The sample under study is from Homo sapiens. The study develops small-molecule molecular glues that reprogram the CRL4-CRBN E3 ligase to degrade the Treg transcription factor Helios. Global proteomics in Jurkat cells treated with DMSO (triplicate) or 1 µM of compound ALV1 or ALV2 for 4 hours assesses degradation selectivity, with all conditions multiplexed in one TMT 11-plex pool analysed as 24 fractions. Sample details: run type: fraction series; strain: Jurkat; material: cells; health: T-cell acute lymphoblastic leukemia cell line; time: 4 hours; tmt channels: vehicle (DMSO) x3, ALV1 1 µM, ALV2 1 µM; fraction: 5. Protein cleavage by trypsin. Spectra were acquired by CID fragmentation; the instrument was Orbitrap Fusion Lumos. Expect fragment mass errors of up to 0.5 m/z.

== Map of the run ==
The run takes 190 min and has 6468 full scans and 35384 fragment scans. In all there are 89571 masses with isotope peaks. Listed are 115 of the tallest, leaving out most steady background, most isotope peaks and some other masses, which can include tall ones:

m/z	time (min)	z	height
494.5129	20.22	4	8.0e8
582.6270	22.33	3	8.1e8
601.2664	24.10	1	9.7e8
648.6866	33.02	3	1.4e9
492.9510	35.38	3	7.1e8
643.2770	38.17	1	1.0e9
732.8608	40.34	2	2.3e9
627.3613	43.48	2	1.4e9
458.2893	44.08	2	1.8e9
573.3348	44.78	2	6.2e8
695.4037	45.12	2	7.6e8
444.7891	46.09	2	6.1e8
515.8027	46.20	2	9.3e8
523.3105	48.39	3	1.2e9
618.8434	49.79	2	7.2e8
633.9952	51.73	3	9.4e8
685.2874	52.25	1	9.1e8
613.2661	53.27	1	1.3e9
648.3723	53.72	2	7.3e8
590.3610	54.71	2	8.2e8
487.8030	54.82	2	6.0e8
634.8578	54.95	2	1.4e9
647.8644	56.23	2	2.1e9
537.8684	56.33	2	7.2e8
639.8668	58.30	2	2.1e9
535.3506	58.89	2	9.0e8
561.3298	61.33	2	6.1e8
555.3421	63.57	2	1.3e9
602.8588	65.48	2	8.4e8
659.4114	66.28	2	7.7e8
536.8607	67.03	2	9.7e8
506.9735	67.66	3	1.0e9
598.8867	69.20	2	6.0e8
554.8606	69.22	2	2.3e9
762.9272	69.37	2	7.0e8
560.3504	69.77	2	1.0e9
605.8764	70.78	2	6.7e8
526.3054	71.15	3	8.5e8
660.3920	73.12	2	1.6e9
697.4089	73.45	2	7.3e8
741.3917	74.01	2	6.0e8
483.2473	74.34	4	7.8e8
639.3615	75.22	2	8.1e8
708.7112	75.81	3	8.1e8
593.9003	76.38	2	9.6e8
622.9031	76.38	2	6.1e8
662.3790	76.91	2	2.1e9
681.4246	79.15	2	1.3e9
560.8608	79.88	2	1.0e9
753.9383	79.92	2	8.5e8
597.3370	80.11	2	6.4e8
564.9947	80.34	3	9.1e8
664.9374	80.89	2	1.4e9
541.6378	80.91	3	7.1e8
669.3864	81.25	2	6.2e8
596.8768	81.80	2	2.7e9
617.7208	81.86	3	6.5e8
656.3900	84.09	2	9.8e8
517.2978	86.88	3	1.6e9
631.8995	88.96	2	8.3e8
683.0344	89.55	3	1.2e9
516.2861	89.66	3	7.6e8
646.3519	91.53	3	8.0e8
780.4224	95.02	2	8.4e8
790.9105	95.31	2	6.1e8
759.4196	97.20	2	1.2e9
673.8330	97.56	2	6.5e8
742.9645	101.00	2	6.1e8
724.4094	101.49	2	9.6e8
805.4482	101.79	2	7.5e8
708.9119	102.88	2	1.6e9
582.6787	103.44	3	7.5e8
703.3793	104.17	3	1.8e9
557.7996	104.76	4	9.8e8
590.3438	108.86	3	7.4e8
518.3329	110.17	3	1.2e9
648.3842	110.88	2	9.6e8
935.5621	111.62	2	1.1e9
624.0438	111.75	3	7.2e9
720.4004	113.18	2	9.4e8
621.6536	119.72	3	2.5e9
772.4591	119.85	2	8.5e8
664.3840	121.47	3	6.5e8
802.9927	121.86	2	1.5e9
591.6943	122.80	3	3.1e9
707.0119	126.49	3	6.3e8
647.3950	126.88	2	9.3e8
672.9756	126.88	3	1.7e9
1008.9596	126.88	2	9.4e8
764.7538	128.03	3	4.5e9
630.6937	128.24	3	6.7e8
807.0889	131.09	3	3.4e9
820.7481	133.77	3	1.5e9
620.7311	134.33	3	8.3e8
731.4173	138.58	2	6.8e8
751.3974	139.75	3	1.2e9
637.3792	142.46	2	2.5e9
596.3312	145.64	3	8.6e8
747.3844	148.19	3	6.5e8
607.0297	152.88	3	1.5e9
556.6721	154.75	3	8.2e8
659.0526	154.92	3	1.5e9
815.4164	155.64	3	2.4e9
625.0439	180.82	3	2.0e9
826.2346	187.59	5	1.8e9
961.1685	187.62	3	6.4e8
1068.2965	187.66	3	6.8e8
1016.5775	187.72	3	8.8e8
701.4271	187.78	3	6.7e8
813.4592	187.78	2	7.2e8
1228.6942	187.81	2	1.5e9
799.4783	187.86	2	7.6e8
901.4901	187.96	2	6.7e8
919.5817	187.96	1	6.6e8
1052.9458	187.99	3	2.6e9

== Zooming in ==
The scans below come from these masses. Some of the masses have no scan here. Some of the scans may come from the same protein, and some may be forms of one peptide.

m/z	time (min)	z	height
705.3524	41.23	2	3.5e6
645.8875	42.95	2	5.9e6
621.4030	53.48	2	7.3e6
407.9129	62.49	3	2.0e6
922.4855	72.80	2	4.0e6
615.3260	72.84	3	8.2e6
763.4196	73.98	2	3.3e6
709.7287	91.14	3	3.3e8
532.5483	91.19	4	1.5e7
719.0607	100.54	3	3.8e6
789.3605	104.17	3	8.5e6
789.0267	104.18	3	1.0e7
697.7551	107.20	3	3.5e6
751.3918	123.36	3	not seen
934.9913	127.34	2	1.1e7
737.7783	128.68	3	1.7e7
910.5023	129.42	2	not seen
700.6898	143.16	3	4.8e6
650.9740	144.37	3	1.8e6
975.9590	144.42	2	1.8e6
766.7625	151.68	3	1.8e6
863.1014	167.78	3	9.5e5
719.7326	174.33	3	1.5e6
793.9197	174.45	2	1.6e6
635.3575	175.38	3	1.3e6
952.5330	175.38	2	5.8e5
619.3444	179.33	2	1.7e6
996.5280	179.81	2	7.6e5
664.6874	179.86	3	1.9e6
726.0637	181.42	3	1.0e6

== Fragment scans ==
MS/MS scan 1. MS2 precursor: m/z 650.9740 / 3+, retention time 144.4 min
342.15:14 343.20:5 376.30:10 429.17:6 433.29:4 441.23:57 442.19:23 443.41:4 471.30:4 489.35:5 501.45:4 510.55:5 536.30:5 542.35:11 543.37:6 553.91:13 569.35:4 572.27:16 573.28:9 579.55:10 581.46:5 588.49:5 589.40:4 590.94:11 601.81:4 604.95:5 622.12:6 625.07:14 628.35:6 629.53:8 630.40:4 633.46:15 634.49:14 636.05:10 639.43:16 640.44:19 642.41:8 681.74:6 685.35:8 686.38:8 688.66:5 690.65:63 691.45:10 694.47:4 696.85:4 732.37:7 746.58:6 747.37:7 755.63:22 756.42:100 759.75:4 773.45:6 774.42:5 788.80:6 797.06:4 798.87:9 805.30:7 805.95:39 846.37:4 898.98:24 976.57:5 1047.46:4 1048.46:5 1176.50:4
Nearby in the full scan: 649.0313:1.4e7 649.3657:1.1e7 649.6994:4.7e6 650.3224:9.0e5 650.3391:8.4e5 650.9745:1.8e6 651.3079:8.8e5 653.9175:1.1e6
Peptide call: [TMT6plex]-QLASGSMDSC[Carbamidomethyl]LMVWH
How sure: 0.99
Source protein: POC1 centriolar protein homolog A (POC1A, Q8NBT0)
Annotated peaks:
- 342.15: y(2) +WH
- 441.23: y(3) +V
- 572.27: y(4) +M
- 685.35: y(5) +L
- 1047.46: y(8) +DSC[Carbamidomethyl]
- 633.46: y(10)++ +SM
- 471.30: b(2) +[TMT6plex]-QL
- 542.35: b(3) +A
- 773.45: b(6) +SGS
- 553.91: b(9)++ +MDS
- 690.65: b(11)++ +C[Carbamidomethyl]L
- 625.07: b(10)-H2O++
- 442.19: y(3) isotope

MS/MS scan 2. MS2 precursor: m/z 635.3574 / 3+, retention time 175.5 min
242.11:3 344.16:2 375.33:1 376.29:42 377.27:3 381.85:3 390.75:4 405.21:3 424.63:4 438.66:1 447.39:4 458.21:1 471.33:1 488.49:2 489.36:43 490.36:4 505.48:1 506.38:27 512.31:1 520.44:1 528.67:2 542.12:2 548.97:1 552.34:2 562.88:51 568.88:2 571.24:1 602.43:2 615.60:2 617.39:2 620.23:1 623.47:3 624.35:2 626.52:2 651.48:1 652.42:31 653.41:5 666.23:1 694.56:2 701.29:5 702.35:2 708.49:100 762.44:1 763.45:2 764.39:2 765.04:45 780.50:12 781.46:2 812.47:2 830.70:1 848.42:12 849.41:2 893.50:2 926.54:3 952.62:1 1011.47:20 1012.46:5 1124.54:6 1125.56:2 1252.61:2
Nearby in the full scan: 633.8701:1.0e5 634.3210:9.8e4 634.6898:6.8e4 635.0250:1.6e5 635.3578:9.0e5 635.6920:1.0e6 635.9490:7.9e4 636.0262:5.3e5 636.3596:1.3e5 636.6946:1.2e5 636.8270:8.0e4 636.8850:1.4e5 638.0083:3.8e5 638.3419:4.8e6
Peptide call: [TMT6plex]-DEQVFYIQYLK[TMT6plex]
How sure: 0.99
Source protein: Mediator of RNA polymerase II transcription subunit 13-like (MED13L, Q71F56)
Annotated peaks:
- 376.29: y(1) +K[TMT6plex]
- 489.36: y(2) +L
- 652.42: y(3) +Y
- 780.50: y(4) +Q
- 390.75: y(4)++
- 447.39: y(5)++ +I
- 701.29: b(4)
- 848.42: b(5) +F
- 424.63: b(5)++
- 1011.47: b(6) +Y
- 506.38: b(6)++
- 1124.54: b(7) +I
- 562.88: b(7)++
- 1252.61: b(8) +Q
- 708.49: b(9)++ +Y
- 765.04: b(10)++ +L
- 763.45: y(4)-NH3
- 377.27: y(1) isotope
- 490.36: y(2) isotope
- 653.41: y(3) isotope
- 702.35: b(4) isotope
- 781.46: y(4) isotope
- 849.41: b(5) isotope
- 1012.46: b(6) isotope
- 1125.56: b(7) isotope

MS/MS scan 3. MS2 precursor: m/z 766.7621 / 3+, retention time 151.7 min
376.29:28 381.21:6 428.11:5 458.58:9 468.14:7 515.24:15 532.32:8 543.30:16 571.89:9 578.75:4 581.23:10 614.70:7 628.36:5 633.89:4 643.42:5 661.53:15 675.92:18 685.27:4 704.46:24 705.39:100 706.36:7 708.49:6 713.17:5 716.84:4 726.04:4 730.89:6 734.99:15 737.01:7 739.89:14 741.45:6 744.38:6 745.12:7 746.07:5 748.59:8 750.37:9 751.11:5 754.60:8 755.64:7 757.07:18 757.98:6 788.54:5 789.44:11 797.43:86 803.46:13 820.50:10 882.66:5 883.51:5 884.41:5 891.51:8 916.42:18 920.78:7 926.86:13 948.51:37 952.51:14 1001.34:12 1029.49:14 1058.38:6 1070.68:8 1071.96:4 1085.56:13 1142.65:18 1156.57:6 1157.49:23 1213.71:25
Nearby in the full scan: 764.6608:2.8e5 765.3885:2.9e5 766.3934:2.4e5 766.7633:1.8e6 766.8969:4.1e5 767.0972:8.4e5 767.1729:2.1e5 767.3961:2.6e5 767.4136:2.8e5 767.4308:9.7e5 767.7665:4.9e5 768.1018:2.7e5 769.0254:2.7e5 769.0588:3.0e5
Peptide call: [TMT6plex]-TQLC[Carbamidomethyl]ALLLAHGADPTMK[TMT6plex]
How sure: 0.99
Source protein: Poly [ADP-ribose] polymerase tankyrase-1 (TNKS, O95271)
Annotated peaks:
- 376.29: y(1) +K[TMT6plex]
- 705.39: y(4) +PTM
- 820.50: y(5) +D
- 891.51: y(6) +A
- 948.51: y(7) +G
- 1085.56: y(8) +H
- 543.30: y(8)++
- 1156.57: y(9) +A
- 578.75: y(9)++
- 748.59: y(12)++ +LLL
- 803.46: b(5)
- 916.42: b(6) +L
- 1029.49: b(7) +L
- 1142.65: b(8) +L
- 571.89: b(8)++
- 1213.71: b(9) +A
- 675.92: b(10)++ +H
- 704.46: b(11)++ +G
- 797.43: b(13)++ +AD
- 706.36: y(4) isotope

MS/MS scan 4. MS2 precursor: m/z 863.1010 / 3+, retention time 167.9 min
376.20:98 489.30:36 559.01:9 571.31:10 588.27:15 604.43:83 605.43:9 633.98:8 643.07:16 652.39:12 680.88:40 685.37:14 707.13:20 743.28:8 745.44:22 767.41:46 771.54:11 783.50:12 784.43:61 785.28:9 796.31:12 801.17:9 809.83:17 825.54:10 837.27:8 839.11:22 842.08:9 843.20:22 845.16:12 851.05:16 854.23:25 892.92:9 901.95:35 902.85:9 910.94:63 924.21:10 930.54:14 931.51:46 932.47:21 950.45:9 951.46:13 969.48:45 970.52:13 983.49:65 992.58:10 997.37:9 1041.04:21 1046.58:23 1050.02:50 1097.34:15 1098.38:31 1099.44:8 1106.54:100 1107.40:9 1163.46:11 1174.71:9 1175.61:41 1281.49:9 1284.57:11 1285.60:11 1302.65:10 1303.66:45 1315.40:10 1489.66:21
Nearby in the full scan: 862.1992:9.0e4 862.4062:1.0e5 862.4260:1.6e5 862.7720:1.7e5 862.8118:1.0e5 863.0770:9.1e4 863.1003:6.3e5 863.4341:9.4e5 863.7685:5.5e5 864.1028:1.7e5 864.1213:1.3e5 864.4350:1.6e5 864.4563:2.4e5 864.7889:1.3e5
Peptide call: [TMT6plex]-VQLN[Deamidated]VFDEQGEEDSYDLK[TMT6plex]
How sure: 0.55
Also possible: [TMT6plex]-VQ[Deamidated]LNVFDEQGEEDSYDLK[TMT6plex] - 0.40
Too few site-determining ions to place the modification firmly.
Source protein: Protein diaphanous homolog 1 (DIAPH1, O60610)
Annotated peaks for the leading candidate:
- 376.20: y(1) +K[TMT6plex]
- 489.30: y(2) +L
- 604.43: y(3) +D
- 767.41: y(4) +Y
- 969.48: y(6) +DS
- 1098.38: y(7) +E
- 1284.57: y(9) +GE
- 643.07: y(9)++
- 707.13: y(10)++ +Q
- 771.54: y(11)++ +E
- 685.37: b(4)
- 784.43: b(5) +V
- 931.51: b(6) +F
- 1046.58: b(7) +D
- 1175.61: b(8) +E
- 1303.66: b(9) +Q
- 652.39: b(9)++
- 680.88: b(10)++ +G
- 1489.66: b(11) +E
- 745.44: b(11)++
- 809.83: b(12)++ +E
- 910.94: b(14)++ +DS
- 992.58: b(15)++ +Y
- 1050.02: b(16)++ +D
- 1106.54: b(17)++ +L
- 837.27: y(5)-NH3
- 951.46: y(6)-H2O
- 901.95: b(14)-H2O++
- 983.49: b(15)-H2O++
- 1041.04: b(16)-H2O++
- 605.43: y(3) isotope
- 785.28: b(5) isotope
- 932.47: b(6) isotope
- 970.52: y(6) isotope
- 1099.44: y(7) isotope
- 1285.60: y(9) isotope

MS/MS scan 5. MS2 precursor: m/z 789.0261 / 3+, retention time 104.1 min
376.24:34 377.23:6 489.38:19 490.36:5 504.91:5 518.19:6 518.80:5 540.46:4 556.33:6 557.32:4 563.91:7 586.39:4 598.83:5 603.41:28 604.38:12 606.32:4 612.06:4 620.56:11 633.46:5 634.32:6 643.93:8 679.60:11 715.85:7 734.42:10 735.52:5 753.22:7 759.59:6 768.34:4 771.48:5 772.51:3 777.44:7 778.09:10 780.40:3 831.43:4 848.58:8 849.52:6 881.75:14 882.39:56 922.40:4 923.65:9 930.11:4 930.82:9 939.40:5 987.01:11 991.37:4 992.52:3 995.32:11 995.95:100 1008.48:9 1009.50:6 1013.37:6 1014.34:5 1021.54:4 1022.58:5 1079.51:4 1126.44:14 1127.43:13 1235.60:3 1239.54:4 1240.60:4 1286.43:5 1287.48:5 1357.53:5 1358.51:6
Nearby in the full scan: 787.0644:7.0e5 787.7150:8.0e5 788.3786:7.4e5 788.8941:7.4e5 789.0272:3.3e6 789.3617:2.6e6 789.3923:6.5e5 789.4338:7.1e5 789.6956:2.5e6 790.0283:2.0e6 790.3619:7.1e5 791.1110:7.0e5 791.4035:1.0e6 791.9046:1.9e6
Peptide call: [TMT6plex]-NFDSC[Carbamidomethyl]C[Carbamidomethyl]IC[Carbamidomethyl]AC[Carbamidomethyl]NMNIK[TMT6plex]
How sure: 0.99
Source protein: Mediator of RNA polymerase II transcription subunit 13-like (MED13L, Q71F56)
Annotated peaks:
- 376.24: y(1) +K[TMT6plex]
- 489.38: y(2) +I
- 603.41: y(3) +N
- 734.42: y(4) +M
- 848.58: y(5) +N
- 1008.48: y(6) +C[Carbamidomethyl]
- 1079.51: y(7) +A
- 540.46: y(7)++
- 1239.54: y(8) +C[Carbamidomethyl]
- 620.56: y(8)++
- 606.32: b(3) +[TMT6plex]-NFD
- 1013.37: b(6) +SC[Carbamidomethyl]C[Carbamidomethyl]
- 1126.44: b(7) +I
- 563.91: b(7)++
- 1286.43: b(8) +C[Carbamidomethyl]
- 643.93: b(8)++
- 1357.53: b(9) +A
- 679.60: b(9)++
- 881.75: b(12)++ +C[Carbamidomethyl]NM
- 586.39: y(3)-NH3
- 831.43: y(5)-NH3
- 995.32: b(6)-H2O or b(14)++
- 377.23: y(1) isotope
- 490.36: y(2) isotope
- 604.38: y(3) isotope
- 735.52: y(4) isotope
- 1009.50: y(6) isotope
- 1014.34: b(6) isotope
- 1127.43: b(7) isotope
- 1240.60: y(8) isotope
- 1287.48: b(8) isotope

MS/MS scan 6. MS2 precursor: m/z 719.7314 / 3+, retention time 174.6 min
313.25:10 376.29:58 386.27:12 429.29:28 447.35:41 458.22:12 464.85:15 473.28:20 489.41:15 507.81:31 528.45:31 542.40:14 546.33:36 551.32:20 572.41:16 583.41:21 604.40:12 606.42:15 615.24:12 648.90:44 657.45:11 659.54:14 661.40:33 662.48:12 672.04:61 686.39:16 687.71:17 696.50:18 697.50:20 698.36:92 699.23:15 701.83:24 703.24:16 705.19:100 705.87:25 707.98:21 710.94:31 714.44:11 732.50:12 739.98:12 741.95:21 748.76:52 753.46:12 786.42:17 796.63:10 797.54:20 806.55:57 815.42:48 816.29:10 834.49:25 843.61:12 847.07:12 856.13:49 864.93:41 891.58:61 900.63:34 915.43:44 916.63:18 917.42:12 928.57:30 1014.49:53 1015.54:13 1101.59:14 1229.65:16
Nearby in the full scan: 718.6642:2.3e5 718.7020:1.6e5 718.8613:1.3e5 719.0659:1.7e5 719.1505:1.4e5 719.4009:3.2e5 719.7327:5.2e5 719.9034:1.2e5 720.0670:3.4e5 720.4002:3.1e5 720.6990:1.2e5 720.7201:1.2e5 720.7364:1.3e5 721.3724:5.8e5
Peptide call: [TMT6plex]-QDLEAEVSQLT[Dehydrated]GEVAK[TMT6plex]
How sure: 0.85
Source protein: Protein diaphanous homolog 1 (DIAPH1, O60610)
Annotated peaks:
- 376.29: y(1) +K[TMT6plex]
- 447.35: y(2) +A
- 546.33: y(3) +V
- 732.50: y(5) +GE
- 815.42: y(6) +T[Dehydrated]
- 928.57: y(7) +L
- 464.85: y(7)++
- 572.41: y(9)++ +SQ
- 686.39: y(11)++ +EV
- 900.63: y(15)++
- 473.28: b(2) +[TMT6plex]-QD
- 915.43: b(6)
- 1014.49: b(7) +V
- 1101.59: b(8) +S
- 551.32: b(8)++
- 1229.65: b(9) +Q
- 615.24: b(9)++
- 672.04: b(10)++ +L
- 741.95: b(12)++ +T[Dehydrated]G
- 806.55: b(13)++ +E
- 856.13: b(14)++ +V
- 891.58: b(15)++ +A
- 429.29: y(2)-H2O
- 714.44: y(5)-H2O
- 698.36: b(4)-NH3
- 542.40: b(8)-H2O++
- 606.42: b(9)-H2O++
- 847.07: b(14)-H2O++
- 786.42: b(5) or y(13)++
- 699.23: b(4)-NH3 isotope
- 816.29: y(6) isotope
- 1015.54: b(7) isotope

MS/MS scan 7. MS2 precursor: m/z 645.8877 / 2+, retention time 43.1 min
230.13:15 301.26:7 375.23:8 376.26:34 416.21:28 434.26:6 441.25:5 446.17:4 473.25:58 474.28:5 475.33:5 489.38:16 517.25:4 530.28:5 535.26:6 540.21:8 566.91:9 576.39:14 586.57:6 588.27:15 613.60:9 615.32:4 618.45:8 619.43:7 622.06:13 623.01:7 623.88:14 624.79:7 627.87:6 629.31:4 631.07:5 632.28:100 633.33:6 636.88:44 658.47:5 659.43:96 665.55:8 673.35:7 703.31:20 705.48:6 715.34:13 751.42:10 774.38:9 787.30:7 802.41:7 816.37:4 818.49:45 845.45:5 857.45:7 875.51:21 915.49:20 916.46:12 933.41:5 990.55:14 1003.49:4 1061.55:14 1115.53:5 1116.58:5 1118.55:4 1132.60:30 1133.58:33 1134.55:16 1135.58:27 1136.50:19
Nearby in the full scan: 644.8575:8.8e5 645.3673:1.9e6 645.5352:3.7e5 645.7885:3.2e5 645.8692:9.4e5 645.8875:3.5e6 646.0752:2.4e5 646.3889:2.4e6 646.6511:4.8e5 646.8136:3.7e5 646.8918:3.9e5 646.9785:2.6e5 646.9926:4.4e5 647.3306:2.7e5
Peptide call: [TMT6plex]-AGDLETVK[TMT6plex]
How sure: 0.99
Source protein: Poly [ADP-ribose] polymerase tankyrase-1 (TNKS, O95271)
Annotated peaks:
- 376.26: y(1) +K[TMT6plex]
- 475.33: y(2) +V
- 576.39: y(3) +T
- 705.48: y(4) +E
- 818.49: y(5) +L
- 990.55: y(7) +GD
- 301.26: b(1) +[TMT6plex]-A
- 473.25: b(3) +GD
- 715.34: b(5) +LE
- 816.37: b(6) +T
- 915.49: b(7) +V
- 636.88: p-H2O++
- 474.28: b(3) isotope

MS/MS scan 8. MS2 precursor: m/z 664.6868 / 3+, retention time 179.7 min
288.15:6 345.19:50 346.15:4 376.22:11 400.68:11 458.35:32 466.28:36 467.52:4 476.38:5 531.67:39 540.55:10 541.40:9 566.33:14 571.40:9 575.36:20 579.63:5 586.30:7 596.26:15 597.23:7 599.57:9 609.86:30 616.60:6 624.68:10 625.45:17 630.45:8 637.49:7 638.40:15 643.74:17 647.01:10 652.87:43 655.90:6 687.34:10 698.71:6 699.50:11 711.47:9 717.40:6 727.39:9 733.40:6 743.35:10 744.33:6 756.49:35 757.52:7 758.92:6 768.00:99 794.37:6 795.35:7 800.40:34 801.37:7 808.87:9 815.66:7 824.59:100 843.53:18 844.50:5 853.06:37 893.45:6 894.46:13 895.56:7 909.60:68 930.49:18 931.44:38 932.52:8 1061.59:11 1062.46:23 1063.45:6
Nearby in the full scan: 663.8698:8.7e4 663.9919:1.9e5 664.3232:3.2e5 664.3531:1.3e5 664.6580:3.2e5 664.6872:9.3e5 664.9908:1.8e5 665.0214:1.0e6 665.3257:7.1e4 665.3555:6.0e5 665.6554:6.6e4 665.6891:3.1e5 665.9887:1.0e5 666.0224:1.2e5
Peptide call: [TMT6plex]-EDVNLMMSSGQILGIR
How sure: 0.99
Source protein: Zinc finger and BTB domain-containing protein 14 (ZBTB14, O43829)
Annotated peaks:
- 288.15: y(2) +IR
- 345.19: y(3) +G
- 458.35: y(4) +L
- 571.40: y(5) +I
- 699.50: y(6) +Q
- 756.49: y(7) +G
- 843.53: y(8) +S
- 930.49: y(9) +S
- 1061.59: y(10) +M
- 531.67: y(10)++
- 687.34: b(4)
- 800.40: b(5) +L
- 400.68: b(5)++
- 931.44: b(6) +M
- 1062.46: b(7) +M
- 575.36: b(8)++ +S
- 711.47: b(11)++ +SGQ
- 768.00: b(12)++ +I
- 824.59: b(13)++ +L
- 853.06: b(14)++ +G
- 909.60: b(15)++ +I
- 566.33: b(8)-H2O++
- 609.86: b(9)-H2O++
- 638.40: b(10)-H2O++
- 758.92: b(12)-H2O++
- 757.52: y(7) isotope
- 801.37: b(5) isotope
- 844.50: y(8) isotope
- 932.52: b(6) isotope
- 1063.45: b(7) isotope

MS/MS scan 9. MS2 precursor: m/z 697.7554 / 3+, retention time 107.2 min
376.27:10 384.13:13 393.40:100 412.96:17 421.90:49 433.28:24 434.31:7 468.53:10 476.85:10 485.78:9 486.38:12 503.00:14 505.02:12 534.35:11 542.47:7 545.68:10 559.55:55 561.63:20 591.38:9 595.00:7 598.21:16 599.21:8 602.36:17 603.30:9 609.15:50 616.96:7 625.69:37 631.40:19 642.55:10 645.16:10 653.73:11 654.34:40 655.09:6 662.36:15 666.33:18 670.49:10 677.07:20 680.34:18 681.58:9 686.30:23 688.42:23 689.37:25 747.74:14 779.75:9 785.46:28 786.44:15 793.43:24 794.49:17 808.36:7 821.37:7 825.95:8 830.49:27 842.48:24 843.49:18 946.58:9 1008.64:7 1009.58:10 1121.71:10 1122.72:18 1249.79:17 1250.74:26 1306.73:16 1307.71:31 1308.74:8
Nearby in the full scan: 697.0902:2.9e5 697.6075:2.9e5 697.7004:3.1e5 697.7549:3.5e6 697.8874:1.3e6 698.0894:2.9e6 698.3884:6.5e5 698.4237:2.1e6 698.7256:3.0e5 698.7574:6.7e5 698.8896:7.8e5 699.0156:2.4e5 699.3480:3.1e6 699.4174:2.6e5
Peptide call: TVLQRPLSLIQGPPGTGK[TMT6plex]
How sure: 0.99
Source protein: Regulator of nonsense transcripts 1 (UPF1, Q92900)
Annotated peaks:
- 376.27: y(1) +K[TMT6plex]
- 433.28: y(2) +G
- 534.35: y(3) +T
- 591.38: y(4) +G
- 688.42: y(5) +P
- 785.46: y(6) +P
- 393.40: y(6)++
- 842.48: y(7) +G
- 421.90: y(7)++
- 485.78: y(8)++ +Q
- 542.47: y(9)++ +I
- 642.55: y(11)++ +SL
- 747.74: y(13)++ +PL
- 825.95: y(14)++ +R
- 808.36: b(7)
- 1008.64: b(9) +SL
- 505.02: b(9)++
- 1121.71: b(10) +I
- 561.63: b(10)++
- 1249.79: b(11) +Q
- 625.69: b(11)++
- 1306.73: b(12) +G
- 654.34: b(12)++
- 779.75: b(15)++ +PPG
- 434.31: y(2) isotope
- 786.44: y(6) isotope

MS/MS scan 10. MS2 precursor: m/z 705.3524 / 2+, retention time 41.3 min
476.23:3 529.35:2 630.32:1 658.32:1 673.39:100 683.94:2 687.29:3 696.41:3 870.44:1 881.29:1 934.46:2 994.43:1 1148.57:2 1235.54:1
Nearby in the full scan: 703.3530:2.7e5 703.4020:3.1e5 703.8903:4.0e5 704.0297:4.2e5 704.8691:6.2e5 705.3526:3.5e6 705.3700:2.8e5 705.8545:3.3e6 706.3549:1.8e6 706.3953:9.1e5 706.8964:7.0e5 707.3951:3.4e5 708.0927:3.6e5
Peptide call: [TMT6plex]-MDM[Oxidation]EEIIQR
How sure: 0.90
Source protein: Polyadenylate-binding protein-interacting protein 1 (PAIP1, Q9H074)
Annotated peaks:
- 529.35: y(4)
- 934.46: y(7) +M[Oxidation]EE
- 476.23: b(2) +[TMT6plex]-MD
- 881.29: b(5) +M[Oxidation]EE
- 994.43: b(6) +I
- 1235.54: b(8) +IQ
- 696.41: p-H2O++

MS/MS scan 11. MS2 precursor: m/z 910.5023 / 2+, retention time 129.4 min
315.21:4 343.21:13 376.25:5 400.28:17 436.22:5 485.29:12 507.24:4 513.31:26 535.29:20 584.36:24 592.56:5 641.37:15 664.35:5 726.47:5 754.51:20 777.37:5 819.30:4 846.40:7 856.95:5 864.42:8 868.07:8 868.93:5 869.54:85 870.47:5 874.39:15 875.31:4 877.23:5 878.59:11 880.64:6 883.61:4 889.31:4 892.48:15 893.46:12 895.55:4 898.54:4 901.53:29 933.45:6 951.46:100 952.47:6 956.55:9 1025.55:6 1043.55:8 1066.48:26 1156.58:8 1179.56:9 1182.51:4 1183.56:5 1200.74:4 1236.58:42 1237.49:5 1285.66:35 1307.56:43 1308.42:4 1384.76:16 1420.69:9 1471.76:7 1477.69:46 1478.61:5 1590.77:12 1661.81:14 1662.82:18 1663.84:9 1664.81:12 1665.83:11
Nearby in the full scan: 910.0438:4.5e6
Peptide call: [TMT6plex]-LGLAGIDSSLEVSSSR
How sure: 0.99
Source protein: Mediator of RNA polymerase II transcription subunit 13-like (MED13L, Q71F56)
Annotated peaks:
- 436.22: y(4)
- 535.29: y(5) +V
- 664.35: y(6) +E
- 777.37: y(7) +L
- 864.42: y(8) +S
- 951.46: y(9) +S
- 1066.48: y(10) +D
- 1179.56: y(11) +I
- 1236.58: y(12) +G
- 1307.56: y(13) +A
- 1420.69: y(14) +L
- 1477.69: y(15) +G
- 343.21: b(1) +[TMT6plex]-L
- 400.28: b(2) +G
- 513.31: b(3) +L
- 584.36: b(4) +A
- 641.37: b(5) +G
- 754.51: b(6) +I
- 869.54: b(7) +D
- 956.55: b(8) +S
- 1043.55: b(9) +S
- 1156.58: b(10) +L
- 1285.66: b(11) +E
- 1384.76: b(12) +V
- 1471.76: b(13) +S
- 846.40: y(8)-H2O
- 933.45: y(9)-H2O
- 1025.55: b(9)-H2O
- 315.21: a(1)
- 485.29: a(3)
- 726.47: a(6)
- 901.53: p-H2O++
- 870.47: b(7) isotope
- 952.47: y(9) isotope
- 1237.49: y(12) isotope
- 1308.42: y(13) isotope
- 1478.61: y(15) isotope

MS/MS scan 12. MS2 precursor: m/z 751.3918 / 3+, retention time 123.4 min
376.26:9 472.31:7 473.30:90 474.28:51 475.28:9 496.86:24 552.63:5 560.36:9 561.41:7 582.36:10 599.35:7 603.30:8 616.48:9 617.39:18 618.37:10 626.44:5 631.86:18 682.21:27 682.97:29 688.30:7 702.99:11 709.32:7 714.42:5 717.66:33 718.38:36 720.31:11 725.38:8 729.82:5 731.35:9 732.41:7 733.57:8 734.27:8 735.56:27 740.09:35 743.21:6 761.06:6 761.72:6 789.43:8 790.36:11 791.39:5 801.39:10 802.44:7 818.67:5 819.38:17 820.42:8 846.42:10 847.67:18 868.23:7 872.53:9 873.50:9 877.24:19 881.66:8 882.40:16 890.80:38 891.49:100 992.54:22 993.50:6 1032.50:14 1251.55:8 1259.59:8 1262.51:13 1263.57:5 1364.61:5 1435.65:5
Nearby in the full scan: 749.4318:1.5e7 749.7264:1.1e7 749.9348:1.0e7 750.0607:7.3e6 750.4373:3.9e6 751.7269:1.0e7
Peptide call: [TMT6plex]-EMLWGSSTQLASDGSPK[TMT6plex]
How sure: 0.99
Source protein: Dedicator of cytokinesis protein 11 (DOCK11, Q5JSL3)
Annotated peaks:
- 376.26: y(1) +K[TMT6plex]
- 473.30: y(2) +P
- 560.36: y(3) +S
- 617.39: y(4) +G
- 819.38: y(6) +SD
- 882.40: y(15)++
- 603.30: b(3) +[TMT6plex]-EML
- 789.43: b(4) +W
- 846.42: b(5) +G
- 682.21: b(10)++
- 717.66: b(11)++ +A
- 761.06: b(12)++ +S
- 890.80: b(15)++ +DGS
- 599.35: y(4)-H2O
- 714.42: y(5)-H2O
- 801.39: y(6)-H2O
- 872.53: y(7)-H2O
- 472.31: b(2)-H2O
- 616.48: b(9)-H2O++
- 992.54: a(7)
- 820.42: y(6) isotope

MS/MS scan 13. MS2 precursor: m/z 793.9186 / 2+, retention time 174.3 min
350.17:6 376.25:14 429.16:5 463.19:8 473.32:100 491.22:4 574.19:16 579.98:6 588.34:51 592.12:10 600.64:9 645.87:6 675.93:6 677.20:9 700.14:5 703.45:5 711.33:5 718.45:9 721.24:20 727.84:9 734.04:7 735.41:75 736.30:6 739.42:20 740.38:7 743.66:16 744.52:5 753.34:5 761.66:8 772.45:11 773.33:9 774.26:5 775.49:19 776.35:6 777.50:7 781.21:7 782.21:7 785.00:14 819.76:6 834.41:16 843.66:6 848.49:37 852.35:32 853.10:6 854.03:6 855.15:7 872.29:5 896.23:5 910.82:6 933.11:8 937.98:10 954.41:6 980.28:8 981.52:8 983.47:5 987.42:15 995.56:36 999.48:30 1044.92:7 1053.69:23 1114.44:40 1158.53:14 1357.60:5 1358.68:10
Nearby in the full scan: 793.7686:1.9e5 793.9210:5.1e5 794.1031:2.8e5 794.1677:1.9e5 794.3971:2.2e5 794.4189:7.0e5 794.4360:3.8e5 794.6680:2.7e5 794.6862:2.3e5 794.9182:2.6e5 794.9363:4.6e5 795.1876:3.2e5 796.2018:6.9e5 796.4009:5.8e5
Peptide call: ELGEYFLFDPK[TMT6plex]
How sure: 0.99
Source protein: Protein diaphanous homolog 1 (DIAPH1, O60610)
Annotated peaks:
- 376.25: y(1) +K[TMT6plex]
- 473.32: y(2) +P
- 588.34: y(3) +D
- 735.41: y(4) +F
- 848.49: y(5) +L
- 995.56: y(6) +F
- 1158.53: y(7) +Y
- 579.98: y(7)++
- 429.16: b(4)
- 592.12: b(5) +Y
- 739.42: b(6) +F
- 852.35: b(7) +L
- 999.48: b(8) +F
- 1114.44: b(9) +D
- 718.45: y(4)-NH3
- 574.19: b(5)-H2O
- 721.24: b(6)-H2O
- 834.41: b(7)-H2O
- 981.52: b(8)-H2O
- 711.33: a(6)
- 785.00: p-H2O++
- 736.30: y(4) isotope
- 740.38: b(6) isotope

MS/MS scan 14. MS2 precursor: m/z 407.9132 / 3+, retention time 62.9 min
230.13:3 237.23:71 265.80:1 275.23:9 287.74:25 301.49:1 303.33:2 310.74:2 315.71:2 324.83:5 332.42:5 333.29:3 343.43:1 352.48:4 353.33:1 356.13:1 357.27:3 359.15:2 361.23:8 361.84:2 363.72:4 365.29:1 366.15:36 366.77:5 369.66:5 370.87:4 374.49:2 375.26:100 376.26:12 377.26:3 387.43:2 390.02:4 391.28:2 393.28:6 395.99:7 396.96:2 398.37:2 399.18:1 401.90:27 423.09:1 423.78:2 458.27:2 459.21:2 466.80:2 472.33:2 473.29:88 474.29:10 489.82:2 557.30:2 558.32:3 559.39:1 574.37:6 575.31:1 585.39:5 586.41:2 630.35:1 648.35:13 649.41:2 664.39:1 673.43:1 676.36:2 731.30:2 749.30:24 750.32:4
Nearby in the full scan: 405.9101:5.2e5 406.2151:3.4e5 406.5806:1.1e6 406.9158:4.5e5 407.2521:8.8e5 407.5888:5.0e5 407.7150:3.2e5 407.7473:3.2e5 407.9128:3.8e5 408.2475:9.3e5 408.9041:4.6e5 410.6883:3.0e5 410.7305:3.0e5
Peptide call: unassigned

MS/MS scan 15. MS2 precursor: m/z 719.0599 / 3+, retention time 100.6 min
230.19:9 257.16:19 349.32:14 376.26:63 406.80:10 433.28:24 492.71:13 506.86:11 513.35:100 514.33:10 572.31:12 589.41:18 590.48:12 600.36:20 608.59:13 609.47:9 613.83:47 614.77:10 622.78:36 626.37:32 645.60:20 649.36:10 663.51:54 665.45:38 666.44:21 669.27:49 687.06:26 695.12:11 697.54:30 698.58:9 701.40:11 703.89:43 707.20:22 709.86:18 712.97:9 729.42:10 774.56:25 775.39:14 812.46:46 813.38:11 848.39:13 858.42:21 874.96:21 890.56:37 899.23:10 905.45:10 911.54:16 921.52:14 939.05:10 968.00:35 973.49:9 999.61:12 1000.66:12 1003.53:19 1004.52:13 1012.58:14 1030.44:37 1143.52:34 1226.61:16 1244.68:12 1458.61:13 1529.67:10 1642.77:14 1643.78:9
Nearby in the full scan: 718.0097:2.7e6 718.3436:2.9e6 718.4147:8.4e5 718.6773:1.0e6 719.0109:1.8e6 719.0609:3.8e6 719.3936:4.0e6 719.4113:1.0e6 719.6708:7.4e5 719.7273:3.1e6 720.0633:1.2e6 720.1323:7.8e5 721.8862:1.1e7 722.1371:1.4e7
Peptide call: [TMT6plex]-ELQEES[Formyl]GLTVDALHK[TMT6plex]
How sure: 0.90
Source protein: Oxidized purine nucleoside triphosphate hydrolase (NUDT1, P36639)
Annotated peaks:
- 376.26: y(1) +K[TMT6plex]
- 513.35: y(2) +H
- 257.16: y(2)++
- 626.37: y(3) +L
- 697.54: y(4) +A
- 349.32: y(4)++
- 812.46: y(5) +D
- 406.80: y(5)++
- 911.54: y(6) +V
- 1012.58: y(7) +T
- 649.36: y(10)++ +S[Formyl]GL
- 433.28: y(10)+++
- 899.23: y(14)++
- 600.36: b(3) +[TMT6plex]-ELQ
- 729.42: b(4) +E
- 858.42: b(5) +E
- 973.49: b(6) +S[Formyl]
- 1030.44: b(7) +G
- 1143.52: b(8) +L
- 1244.68: b(9) +T
- 622.78: b(9)++
- 1458.61: b(11) +VD
- 1529.67: b(12) +A
- 1642.77: b(13) +L
- 890.56: b(14)++ +H
- 1226.61: b(9)-H2O
- 613.83: b(9)-H2O++
- 663.51: b(10)-H2O++
- 701.40: a(4)
- 506.86: y(7)++ or b(7)-H2O++
- 572.31: a(3) or b(8)++
- 514.33: y(2) isotope
- 698.58: y(4) isotope
- 813.38: y(5) isotope
- 1643.78: b(13) isotope

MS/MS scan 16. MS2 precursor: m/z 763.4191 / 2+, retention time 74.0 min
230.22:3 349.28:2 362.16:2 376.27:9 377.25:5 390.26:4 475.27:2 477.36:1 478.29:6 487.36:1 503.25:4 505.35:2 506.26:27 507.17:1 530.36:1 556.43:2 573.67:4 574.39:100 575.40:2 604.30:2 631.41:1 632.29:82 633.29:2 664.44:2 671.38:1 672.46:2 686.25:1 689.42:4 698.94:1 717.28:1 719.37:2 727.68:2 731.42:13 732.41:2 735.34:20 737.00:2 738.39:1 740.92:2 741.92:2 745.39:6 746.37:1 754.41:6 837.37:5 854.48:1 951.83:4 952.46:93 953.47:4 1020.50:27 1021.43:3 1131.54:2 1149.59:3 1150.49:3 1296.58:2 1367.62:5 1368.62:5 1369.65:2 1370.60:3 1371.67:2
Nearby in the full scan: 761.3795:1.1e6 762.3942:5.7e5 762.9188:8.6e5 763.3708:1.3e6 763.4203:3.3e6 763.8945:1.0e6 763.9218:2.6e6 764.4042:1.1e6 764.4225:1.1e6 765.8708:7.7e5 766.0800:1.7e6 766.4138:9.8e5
Peptide call: [TMT6plex]-FEPYAN[Deamidated]PTK[TMT6plex]
How sure: 0.99
Source protein: Heterogeneous nuclear ribonucleoprotein M (HNRNPM, P52272)
Annotated peaks:
- 376.27: y(1) +K[TMT6plex]
- 477.36: y(2) +T
- 574.39: y(3) +P
- 689.42: y(4) +N[Deamidated]
- 1020.50: y(7) +PYA
- 1149.59: y(8) +E
- 377.25: b(1) +[TMT6plex]-F
- 506.26: b(2) +E
- 837.37: b(5) +PYA
- 952.46: b(6) +N[Deamidated]
- 556.43: y(3)-H2O
- 349.28: a(1)
- 478.29: a(2)
- 754.41: p-H2O++
- 507.17: b(2) isotope
- 953.47: b(6) isotope
- 1021.43: y(7) isotope

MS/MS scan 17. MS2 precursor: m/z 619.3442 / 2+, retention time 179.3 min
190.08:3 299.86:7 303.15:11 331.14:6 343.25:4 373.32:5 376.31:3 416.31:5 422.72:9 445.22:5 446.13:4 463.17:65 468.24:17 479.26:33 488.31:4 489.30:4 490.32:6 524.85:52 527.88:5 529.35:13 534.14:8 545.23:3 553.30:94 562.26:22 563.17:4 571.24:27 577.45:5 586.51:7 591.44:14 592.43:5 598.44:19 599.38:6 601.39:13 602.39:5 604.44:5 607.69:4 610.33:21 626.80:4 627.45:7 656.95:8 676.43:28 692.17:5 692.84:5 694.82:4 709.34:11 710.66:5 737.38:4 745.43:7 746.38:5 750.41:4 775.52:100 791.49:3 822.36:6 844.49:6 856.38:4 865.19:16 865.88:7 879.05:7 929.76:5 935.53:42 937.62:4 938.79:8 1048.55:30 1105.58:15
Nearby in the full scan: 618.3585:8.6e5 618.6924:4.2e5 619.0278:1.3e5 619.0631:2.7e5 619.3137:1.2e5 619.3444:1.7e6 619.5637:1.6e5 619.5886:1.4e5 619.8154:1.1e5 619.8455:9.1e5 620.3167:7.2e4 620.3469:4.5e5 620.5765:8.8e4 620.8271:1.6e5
Peptide call: [TMT6plex]-SVLFVC[Carbamidomethyl]LGN
How sure: 0.99
Source protein: Low molecular weight phosphotyrosine protein phosphatase (ACP1, P24666)
Annotated peaks:
- 190.08: y(2) +GN
- 303.15: y(3) +L
- 463.17: y(4) +C[Carbamidomethyl]
- 562.26: y(5) +V
- 709.34: y(6) +F
- 822.36: y(7) +L
- 416.31: b(2) +[TMT6plex]-SV
- 529.35: b(3) +L
- 676.43: b(4) +F
- 775.52: b(5) +V
- 935.53: b(6) +C[Carbamidomethyl]
- 1048.55: b(7) +L
- 1105.58: b(8) +G
- 445.22: y(4)-H2O
- 545.23: y(5)-NH3
- 610.33: p-H2O++
- 563.17: y(5) isotope

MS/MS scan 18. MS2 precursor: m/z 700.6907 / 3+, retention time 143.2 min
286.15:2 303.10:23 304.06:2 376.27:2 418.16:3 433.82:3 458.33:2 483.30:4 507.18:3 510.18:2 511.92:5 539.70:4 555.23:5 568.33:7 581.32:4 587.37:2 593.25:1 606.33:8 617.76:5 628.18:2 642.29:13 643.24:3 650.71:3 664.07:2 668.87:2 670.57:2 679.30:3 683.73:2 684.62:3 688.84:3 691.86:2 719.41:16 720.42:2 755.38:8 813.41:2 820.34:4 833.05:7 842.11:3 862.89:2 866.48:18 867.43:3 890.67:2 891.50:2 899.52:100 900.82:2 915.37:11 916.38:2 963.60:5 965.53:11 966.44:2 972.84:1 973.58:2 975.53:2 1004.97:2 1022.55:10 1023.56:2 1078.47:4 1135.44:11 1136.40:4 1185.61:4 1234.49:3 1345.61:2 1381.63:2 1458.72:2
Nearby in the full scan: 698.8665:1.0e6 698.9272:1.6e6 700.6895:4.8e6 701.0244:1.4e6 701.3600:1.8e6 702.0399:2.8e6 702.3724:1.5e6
Peptide call: [TMT6plex]-YNVLFVGYC[Carbamidomethyl]LSHDQR
How sure: 0.99
Source protein: Mediator of RNA polymerase II transcription subunit 13-like (MED13L, Q71F56) (or a close relative)
Annotated peaks:
- 303.10: y(2) +QR
- 418.16: y(3) +D
- 555.23: y(4) +H
- 642.29: y(5) +S
- 755.38: y(6) +L
- 915.37: y(7) +C[Carbamidomethyl]
- 458.33: y(7)++
- 1078.47: y(8) +Y
- 539.70: y(8)++
- 1135.44: y(9) +G
- 568.33: y(9)++
- 1234.49: y(10) +V
- 617.76: y(10)++
- 1381.63: y(11) +F
- 507.18: b(2) +[TMT6plex]-YN
- 606.33: b(3) +V
- 719.41: b(4) +L
- 866.48: b(5) +F
- 965.53: b(6) +V
- 1022.55: b(7) +G
- 511.92: b(7)++
- 1185.61: b(8) +Y
- 1345.61: b(9) +C[Carbamidomethyl]
- 1458.72: b(10) +L
- 842.11: b(12)++ +SH
- 899.52: b(13)++ +D
- 963.60: b(14)++ +Q
- 833.05: b(12)-H2O++
- 643.24: y(5) isotope
- 720.42: b(4) isotope
- 867.43: b(5) isotope
- 916.38: y(7) isotope
- 966.44: b(6) isotope
- 1023.56: b(7) isotope
- 1136.40: y(9) isotope

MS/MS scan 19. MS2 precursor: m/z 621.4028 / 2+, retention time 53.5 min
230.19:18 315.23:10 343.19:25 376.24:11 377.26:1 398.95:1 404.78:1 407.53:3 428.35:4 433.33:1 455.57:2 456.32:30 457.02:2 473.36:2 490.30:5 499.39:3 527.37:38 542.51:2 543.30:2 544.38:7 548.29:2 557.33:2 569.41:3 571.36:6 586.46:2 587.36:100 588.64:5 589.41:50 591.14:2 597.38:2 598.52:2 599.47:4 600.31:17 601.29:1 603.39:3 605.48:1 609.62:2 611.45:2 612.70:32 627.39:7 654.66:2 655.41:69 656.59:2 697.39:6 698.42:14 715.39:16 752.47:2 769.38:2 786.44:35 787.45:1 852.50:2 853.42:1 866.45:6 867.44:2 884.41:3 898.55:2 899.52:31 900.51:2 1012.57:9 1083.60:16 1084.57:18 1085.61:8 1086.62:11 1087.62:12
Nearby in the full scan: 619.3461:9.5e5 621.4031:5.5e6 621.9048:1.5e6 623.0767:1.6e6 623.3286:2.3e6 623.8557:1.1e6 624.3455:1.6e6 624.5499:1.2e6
Peptide call: [TMT6plex]-LLAQPNK[TMT6plex]
How sure: 0.99
Source protein: Mediator of RNA polymerase II transcription subunit 13-like (MED13L, Q71F56)
Annotated peaks:
- 376.24: y(1) +K[TMT6plex]
- 490.30: y(2) +N
- 587.36: y(3) +P
- 715.39: y(4) +Q
- 786.44: y(5) +A
- 899.52: y(6) +L
- 343.19: b(1) +[TMT6plex]-L
- 456.32: b(2) +L
- 527.37: b(3) +A
- 655.41: b(4) +Q
- 752.47: b(5) +P
- 866.45: b(6) +N
- 569.41: y(3)-H2O
- 697.39: y(4)-H2O
- 698.42: y(4)-NH3
- 315.23: a(1)
- 428.35: a(2)
- 499.39: a(3)
- 627.39: a(4)
- 612.70: p-H2O++
- 377.26: y(1) isotope
- 656.59: b(4) isotope
- 787.45: y(5) isotope
- 867.44: b(6) isotope
- 900.51: y(6) isotope

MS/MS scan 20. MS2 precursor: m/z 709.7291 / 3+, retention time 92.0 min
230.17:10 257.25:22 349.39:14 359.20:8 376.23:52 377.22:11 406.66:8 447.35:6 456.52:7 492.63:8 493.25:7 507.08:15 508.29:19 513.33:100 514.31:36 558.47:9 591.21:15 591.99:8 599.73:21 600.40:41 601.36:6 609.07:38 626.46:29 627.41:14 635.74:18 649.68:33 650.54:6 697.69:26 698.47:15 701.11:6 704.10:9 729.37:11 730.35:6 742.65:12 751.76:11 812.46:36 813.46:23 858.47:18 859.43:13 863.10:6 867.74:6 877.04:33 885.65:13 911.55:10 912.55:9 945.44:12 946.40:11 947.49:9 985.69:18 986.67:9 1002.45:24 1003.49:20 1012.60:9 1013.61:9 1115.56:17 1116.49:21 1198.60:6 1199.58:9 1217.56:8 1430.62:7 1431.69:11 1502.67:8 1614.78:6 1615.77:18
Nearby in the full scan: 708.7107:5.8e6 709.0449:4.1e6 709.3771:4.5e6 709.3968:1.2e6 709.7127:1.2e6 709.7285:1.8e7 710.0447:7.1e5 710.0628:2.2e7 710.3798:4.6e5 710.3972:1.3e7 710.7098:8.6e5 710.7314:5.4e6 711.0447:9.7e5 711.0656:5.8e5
Relative to scan 15, the neutral mass is about 27.99 Da lighter. The peaks in common include that scan's y(2), y(2)++, y(3), y(4)++, y(5), y(5)++, y(6) and y(7). Moved by the same mass, divided by the ion's charge: that scan's b(6) to 945.44, b(7) to 1002.45, b(8) to 1115.56, b(9)++ to 609.07, b(11) to 1430.62.
Peptide call: [TMT6plex]-ELQEESGLTVDALHK[TMT6plex]
How sure: 0.99
Source protein: Oxidized purine nucleoside triphosphate hydrolase (NUDT1, P36639)
Annotated peaks:
- 376.23: y(1) +K[TMT6plex]
- 513.33: y(2) +H
- 257.25: y(2)++
- 626.46: y(3) +L
- 349.39: y(4)++ +A
- 812.46: y(5) +D
- 406.66: y(5)++
- 911.55: y(6) +V
- 456.52: y(6)++
- 1012.60: y(7) +T
- 507.08: y(7)++
- 635.74: y(10)++ +SGL
- 600.40: b(3) +[TMT6plex]-ELQ
- 729.37: b(4) +E
- 858.47: b(5) +E
- 945.44: b(6) +S
- 1002.45: b(7) +G
- 1115.56: b(8) +L
- 558.47: b(8)++
- 609.07: b(9)++ +T
- 1430.62: b(11) +VD
- 751.76: b(12)++ +A
- 1614.78: b(13) +L
- 1198.60: b(9)-H2O
- 1199.58: b(9)-NH3
- 599.73: b(9)-H2O++
- 649.68: b(10)-H2O++
- 742.65: b(12)-H2O++
- 704.10: p-H2O+++
- 377.22: y(1) isotope
- 514.31: y(2) isotope
- 601.36: b(3) isotope
- 627.41: y(3) isotope
- 730.35: b(4) isotope
- 813.46: y(5) isotope
- 859.43: b(5) isotope

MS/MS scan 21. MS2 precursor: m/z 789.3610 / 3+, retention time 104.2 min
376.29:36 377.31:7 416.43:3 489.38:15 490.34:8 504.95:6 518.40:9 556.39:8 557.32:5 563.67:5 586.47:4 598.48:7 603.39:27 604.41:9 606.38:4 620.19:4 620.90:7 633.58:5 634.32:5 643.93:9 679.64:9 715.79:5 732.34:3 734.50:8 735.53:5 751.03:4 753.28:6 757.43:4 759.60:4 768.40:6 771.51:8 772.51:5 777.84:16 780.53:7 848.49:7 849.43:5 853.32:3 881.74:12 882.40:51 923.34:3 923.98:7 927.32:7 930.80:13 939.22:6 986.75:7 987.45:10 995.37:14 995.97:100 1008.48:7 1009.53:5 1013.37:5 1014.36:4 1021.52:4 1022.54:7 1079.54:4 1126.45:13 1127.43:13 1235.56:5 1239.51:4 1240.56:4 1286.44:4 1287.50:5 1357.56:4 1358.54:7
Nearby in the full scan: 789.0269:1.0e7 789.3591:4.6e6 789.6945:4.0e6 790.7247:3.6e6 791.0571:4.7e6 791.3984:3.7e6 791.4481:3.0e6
Peptide call: [TMT6plex]-NFDSC[Carbamidomethyl]C[Carbamidomethyl]IC[Carbamidomethyl]AC[Carbamidomethyl]NMNIK[TMT6plex] selected as M+1
How sure: 0.99
Source protein: Mediator of RNA polymerase II transcription subunit 13-like (MED13L, Q71F56)
Annotated peaks:
- 376.29: y(1) +K[TMT6plex]
- 489.38: y(2) +I
- 603.39: y(3) +N
- 734.50: y(4) +M
- 848.49: y(5) +N
- 1008.48: y(6) +C[Carbamidomethyl]
- 1079.54: y(7) +A
- 1239.51: y(8) +C[Carbamidomethyl]
- 606.38: b(3) +[TMT6plex]-NFD
- 853.32: b(5) +SC[Carbamidomethyl]
- 1013.37: b(6) +C[Carbamidomethyl]
- 1126.45: b(7) +I
- 1286.44: b(8) +C[Carbamidomethyl]
- 643.93: b(8)++
- 1357.56: b(9) +A
- 679.64: b(9)++
- 881.74: b(12)++ +C[Carbamidomethyl]NM
- 995.37: b(6)-H2O or b(14)++
- 377.31: y(1) isotope
- 604.41: y(3) isotope
- 849.43: y(5) isotope
- 1009.53: y(6) isotope
- 1014.36: b(6) isotope

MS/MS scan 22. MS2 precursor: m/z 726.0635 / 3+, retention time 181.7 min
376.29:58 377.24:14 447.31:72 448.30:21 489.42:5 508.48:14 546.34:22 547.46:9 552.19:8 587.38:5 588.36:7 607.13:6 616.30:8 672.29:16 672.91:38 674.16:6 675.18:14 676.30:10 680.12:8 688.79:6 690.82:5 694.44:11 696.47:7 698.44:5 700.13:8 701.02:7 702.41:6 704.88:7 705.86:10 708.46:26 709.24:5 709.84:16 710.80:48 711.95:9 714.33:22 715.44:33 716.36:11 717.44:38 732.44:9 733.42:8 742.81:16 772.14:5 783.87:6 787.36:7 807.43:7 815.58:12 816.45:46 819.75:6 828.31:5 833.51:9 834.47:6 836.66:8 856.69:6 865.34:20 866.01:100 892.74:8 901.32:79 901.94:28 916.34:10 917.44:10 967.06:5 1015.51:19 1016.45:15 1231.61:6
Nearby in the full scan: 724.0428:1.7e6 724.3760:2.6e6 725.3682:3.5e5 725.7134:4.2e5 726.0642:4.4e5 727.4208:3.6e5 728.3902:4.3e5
Compared with scan 6, the neutral mass is about 19.00 Da heavier. Recurring here: that scan's b(10)++, y(1), y(2), y(3) and y(5). Shifted by that mass, divided by the ion's charge: that scan's b(14)++ to 865.34, b(15)++ to 901.32.
Peptide call: [TMT6plex]-Q[Deamidated]DLEAEVSQLTGEVAK[TMT6plex]
How sure: 0.95
Source protein: Protein diaphanous homolog 1 (DIAPH1, O60610)
Annotated peaks:
- 376.29: y(1) +K[TMT6plex]
- 447.31: y(2) +A
- 546.34: y(3) +V
- 732.44: y(5) +GE
- 833.51: y(6) +T
- 587.38: b(3) +[TMT6plex]-Q[Deamidated]DL
- 787.36: b(5) +EA
- 916.34: b(6) +E
- 1015.51: b(7) +V
- 508.48: b(7)++
- 552.19: b(8)++ +S
- 672.29: b(10)++ +QL
- 865.34: b(14)++
- 901.32: b(15)++ +A
- 715.44: y(5)-NH3
- 698.44: b(4)-H2O
- 377.24: y(1) isotope
- 448.30: y(2) isotope
- 547.46: y(3) isotope
- 834.47: y(6) isotope
- 1016.45: b(7) isotope

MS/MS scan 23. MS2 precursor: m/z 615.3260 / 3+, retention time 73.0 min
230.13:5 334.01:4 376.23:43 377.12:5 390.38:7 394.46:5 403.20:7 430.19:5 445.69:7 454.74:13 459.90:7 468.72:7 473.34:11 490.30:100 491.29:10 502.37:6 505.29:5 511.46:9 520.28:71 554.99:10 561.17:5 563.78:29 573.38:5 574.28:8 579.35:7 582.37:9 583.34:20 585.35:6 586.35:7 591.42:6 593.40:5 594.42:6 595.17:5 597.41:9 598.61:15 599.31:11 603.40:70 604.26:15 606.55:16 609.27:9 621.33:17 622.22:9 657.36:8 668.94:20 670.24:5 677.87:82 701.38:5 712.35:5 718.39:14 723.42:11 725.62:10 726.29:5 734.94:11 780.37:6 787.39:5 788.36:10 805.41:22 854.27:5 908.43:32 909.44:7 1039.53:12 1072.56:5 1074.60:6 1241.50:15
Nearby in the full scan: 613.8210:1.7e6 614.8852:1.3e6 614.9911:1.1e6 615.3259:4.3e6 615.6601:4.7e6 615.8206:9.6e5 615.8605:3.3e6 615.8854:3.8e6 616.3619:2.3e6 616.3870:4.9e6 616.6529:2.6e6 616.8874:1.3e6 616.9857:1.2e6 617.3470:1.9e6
Peptide call: [TMT6plex]-FSGTTGQMSDLNK[TMT6plex]
How sure: 0.99
Source protein: Phosphatidylinositol 4-kinase alpha (PI4KA, P42356)
Annotated peaks:
- 376.23: y(1) +K[TMT6plex]
- 490.30: y(2) +N
- 603.40: y(3) +L
- 718.39: y(4) +D
- 805.41: y(5) +S
- 403.20: y(5)++
- 468.72: y(6)++ +M
- 561.17: y(8)++ +GQ
- 723.42: b(5)
- 780.37: b(6) +G
- 908.43: b(7) +Q
- 454.74: b(7)++
- 1039.53: b(8) +M
- 520.28: b(8)++
- 563.78: b(9)++ +S
- 1241.50: b(10) +D
- 621.33: b(10)++
- 677.87: b(11)++ +L
- 734.94: b(12)++ +N
- 473.34: y(2)-NH3
- 585.35: y(3)-H2O
- 586.35: y(3)-NH3
- 701.38: y(4)-NH3
- 787.39: y(5)-H2O
- 788.36: y(5)-NH3
- 445.69: b(7)-H2O++
- 511.46: b(8)-H2O++
- 554.99: b(9)-H2O++
- 668.94: b(11)-H2O++
- 609.27: p-H2O+++
- 491.29: y(2) isotope
- 909.44: b(7) isotope

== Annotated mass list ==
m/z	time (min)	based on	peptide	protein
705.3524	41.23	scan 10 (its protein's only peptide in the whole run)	[TMT6plex]-MDM[Oxidation]EEIIQR	PAIP1 (rests on one peptide)
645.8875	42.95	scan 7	[TMT6plex]-AGDLETVK[TMT6plex]	TNKS
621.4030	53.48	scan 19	[TMT6plex]-LLAQPNK[TMT6plex]	MED13L
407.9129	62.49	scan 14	unassigned	-
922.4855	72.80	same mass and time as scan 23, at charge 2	[TMT6plex]-FSGTTGQMSDLNK[TMT6plex]	PI4KA
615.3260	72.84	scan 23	[TMT6plex]-FSGTTGQMSDLNK[TMT6plex]	PI4KA
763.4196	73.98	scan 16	[TMT6plex]-FEPYAN[Deamidated]PTK[TMT6plex]	HNRNPM
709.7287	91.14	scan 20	[TMT6plex]-ELQEESGLTVDALHK[TMT6plex]	NUDT1
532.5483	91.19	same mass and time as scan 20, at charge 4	[TMT6plex]-ELQEESGLTVDALHK[TMT6plex]	NUDT1
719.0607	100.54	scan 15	[TMT6plex]-ELQEES[Formyl]GLTVDALHK[TMT6plex]	NUDT1
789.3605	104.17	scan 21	[TMT6plex]-NFDSC[Carbamidomethyl]C[Carbamidomethyl]IC[Carbamidomethyl]AC[Carbamidomethyl]NMNIK[TMT6plex] selected as M+1	MED13L
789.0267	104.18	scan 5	[TMT6plex]-NFDSC[Carbamidomethyl]C[Carbamidomethyl]IC[Carbamidomethyl]AC[Carbamidomethyl]NMNIK[TMT6plex]	MED13L
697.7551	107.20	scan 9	TVLQRPLSLIQGPPGTGK[TMT6plex]	UPF1
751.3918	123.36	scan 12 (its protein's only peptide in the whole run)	[TMT6plex]-EMLWGSSTQLASDGSPK[TMT6plex]	DOCK11 (rests on one peptide)
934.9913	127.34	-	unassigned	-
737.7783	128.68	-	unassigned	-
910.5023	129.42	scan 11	[TMT6plex]-LGLAGIDSSLEVSSSR	MED13L
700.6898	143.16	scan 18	[TMT6plex]-YNVLFVGYC[Carbamidomethyl]LSHDQR	MED13L (or a close relative)
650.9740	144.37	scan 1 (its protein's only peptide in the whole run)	[TMT6plex]-QLASGSMDSC[Carbamidomethyl]LMVWH	POC1A (rests on one peptide)
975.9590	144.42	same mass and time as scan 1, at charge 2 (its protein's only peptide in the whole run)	[TMT6plex]-QLASGSMDSC[Carbamidomethyl]LMVWH	POC1A (rests on one peptide)
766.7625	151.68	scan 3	[TMT6plex]-TQLC[Carbamidomethyl]ALLLAHGADPTMK[TMT6plex]	TNKS
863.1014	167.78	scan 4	[TMT6plex]-VQLN[Deamidated]VFDEQGEEDSYDLK[TMT6plex] (site uncertain)	DIAPH1
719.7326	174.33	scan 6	[TMT6plex]-QDLEAEVSQLT[Dehydrated]GEVAK[TMT6plex]	DIAPH1
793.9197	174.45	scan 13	ELGEYFLFDPK[TMT6plex]	DIAPH1
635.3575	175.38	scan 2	[TMT6plex]-DEQVFYIQYLK[TMT6plex]	MED13L
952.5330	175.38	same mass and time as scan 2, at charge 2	[TMT6plex]-DEQVFYIQYLK[TMT6plex]	MED13L
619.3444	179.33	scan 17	[TMT6plex]-SVLFVC[Carbamidomethyl]LGN	ACP1
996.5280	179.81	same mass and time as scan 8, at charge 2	[TMT6plex]-EDVNLMMSSGQILGIR	ZBTB14
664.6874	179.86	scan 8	[TMT6plex]-EDVNLMMSSGQILGIR	ZBTB14
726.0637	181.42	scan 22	[TMT6plex]-Q[Deamidated]DLEAEVSQLTGEVAK[TMT6plex]	DIAPH1

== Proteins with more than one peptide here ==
- Scans 2, 5, 11, 18, 19 and 21: 5 peptides of Mediator of RNA polymerase II transcription subunit 13-like (MED13L, Q71F56). These scans cover residues 508-523, 672-678, 1127-1141, 1738-1748 and 1823-1837 of its 2210 residues. 1 of the peptides could also come from a close relative.
- Scans 3 and 7: 2 peptides of Poly [ADP-ribose] polymerase tankyrase-1 (TNKS, O95271). These scans cover residues 660-667 and 916-932 of its 1327 residues.
- Scans 4, 6, 13 and 22: 3 peptides of Protein diaphanous homolog 1 (DIAPH1, O60610). These scans cover residues 360-377, 535-550 and 1117-1127 of its 1272 residues.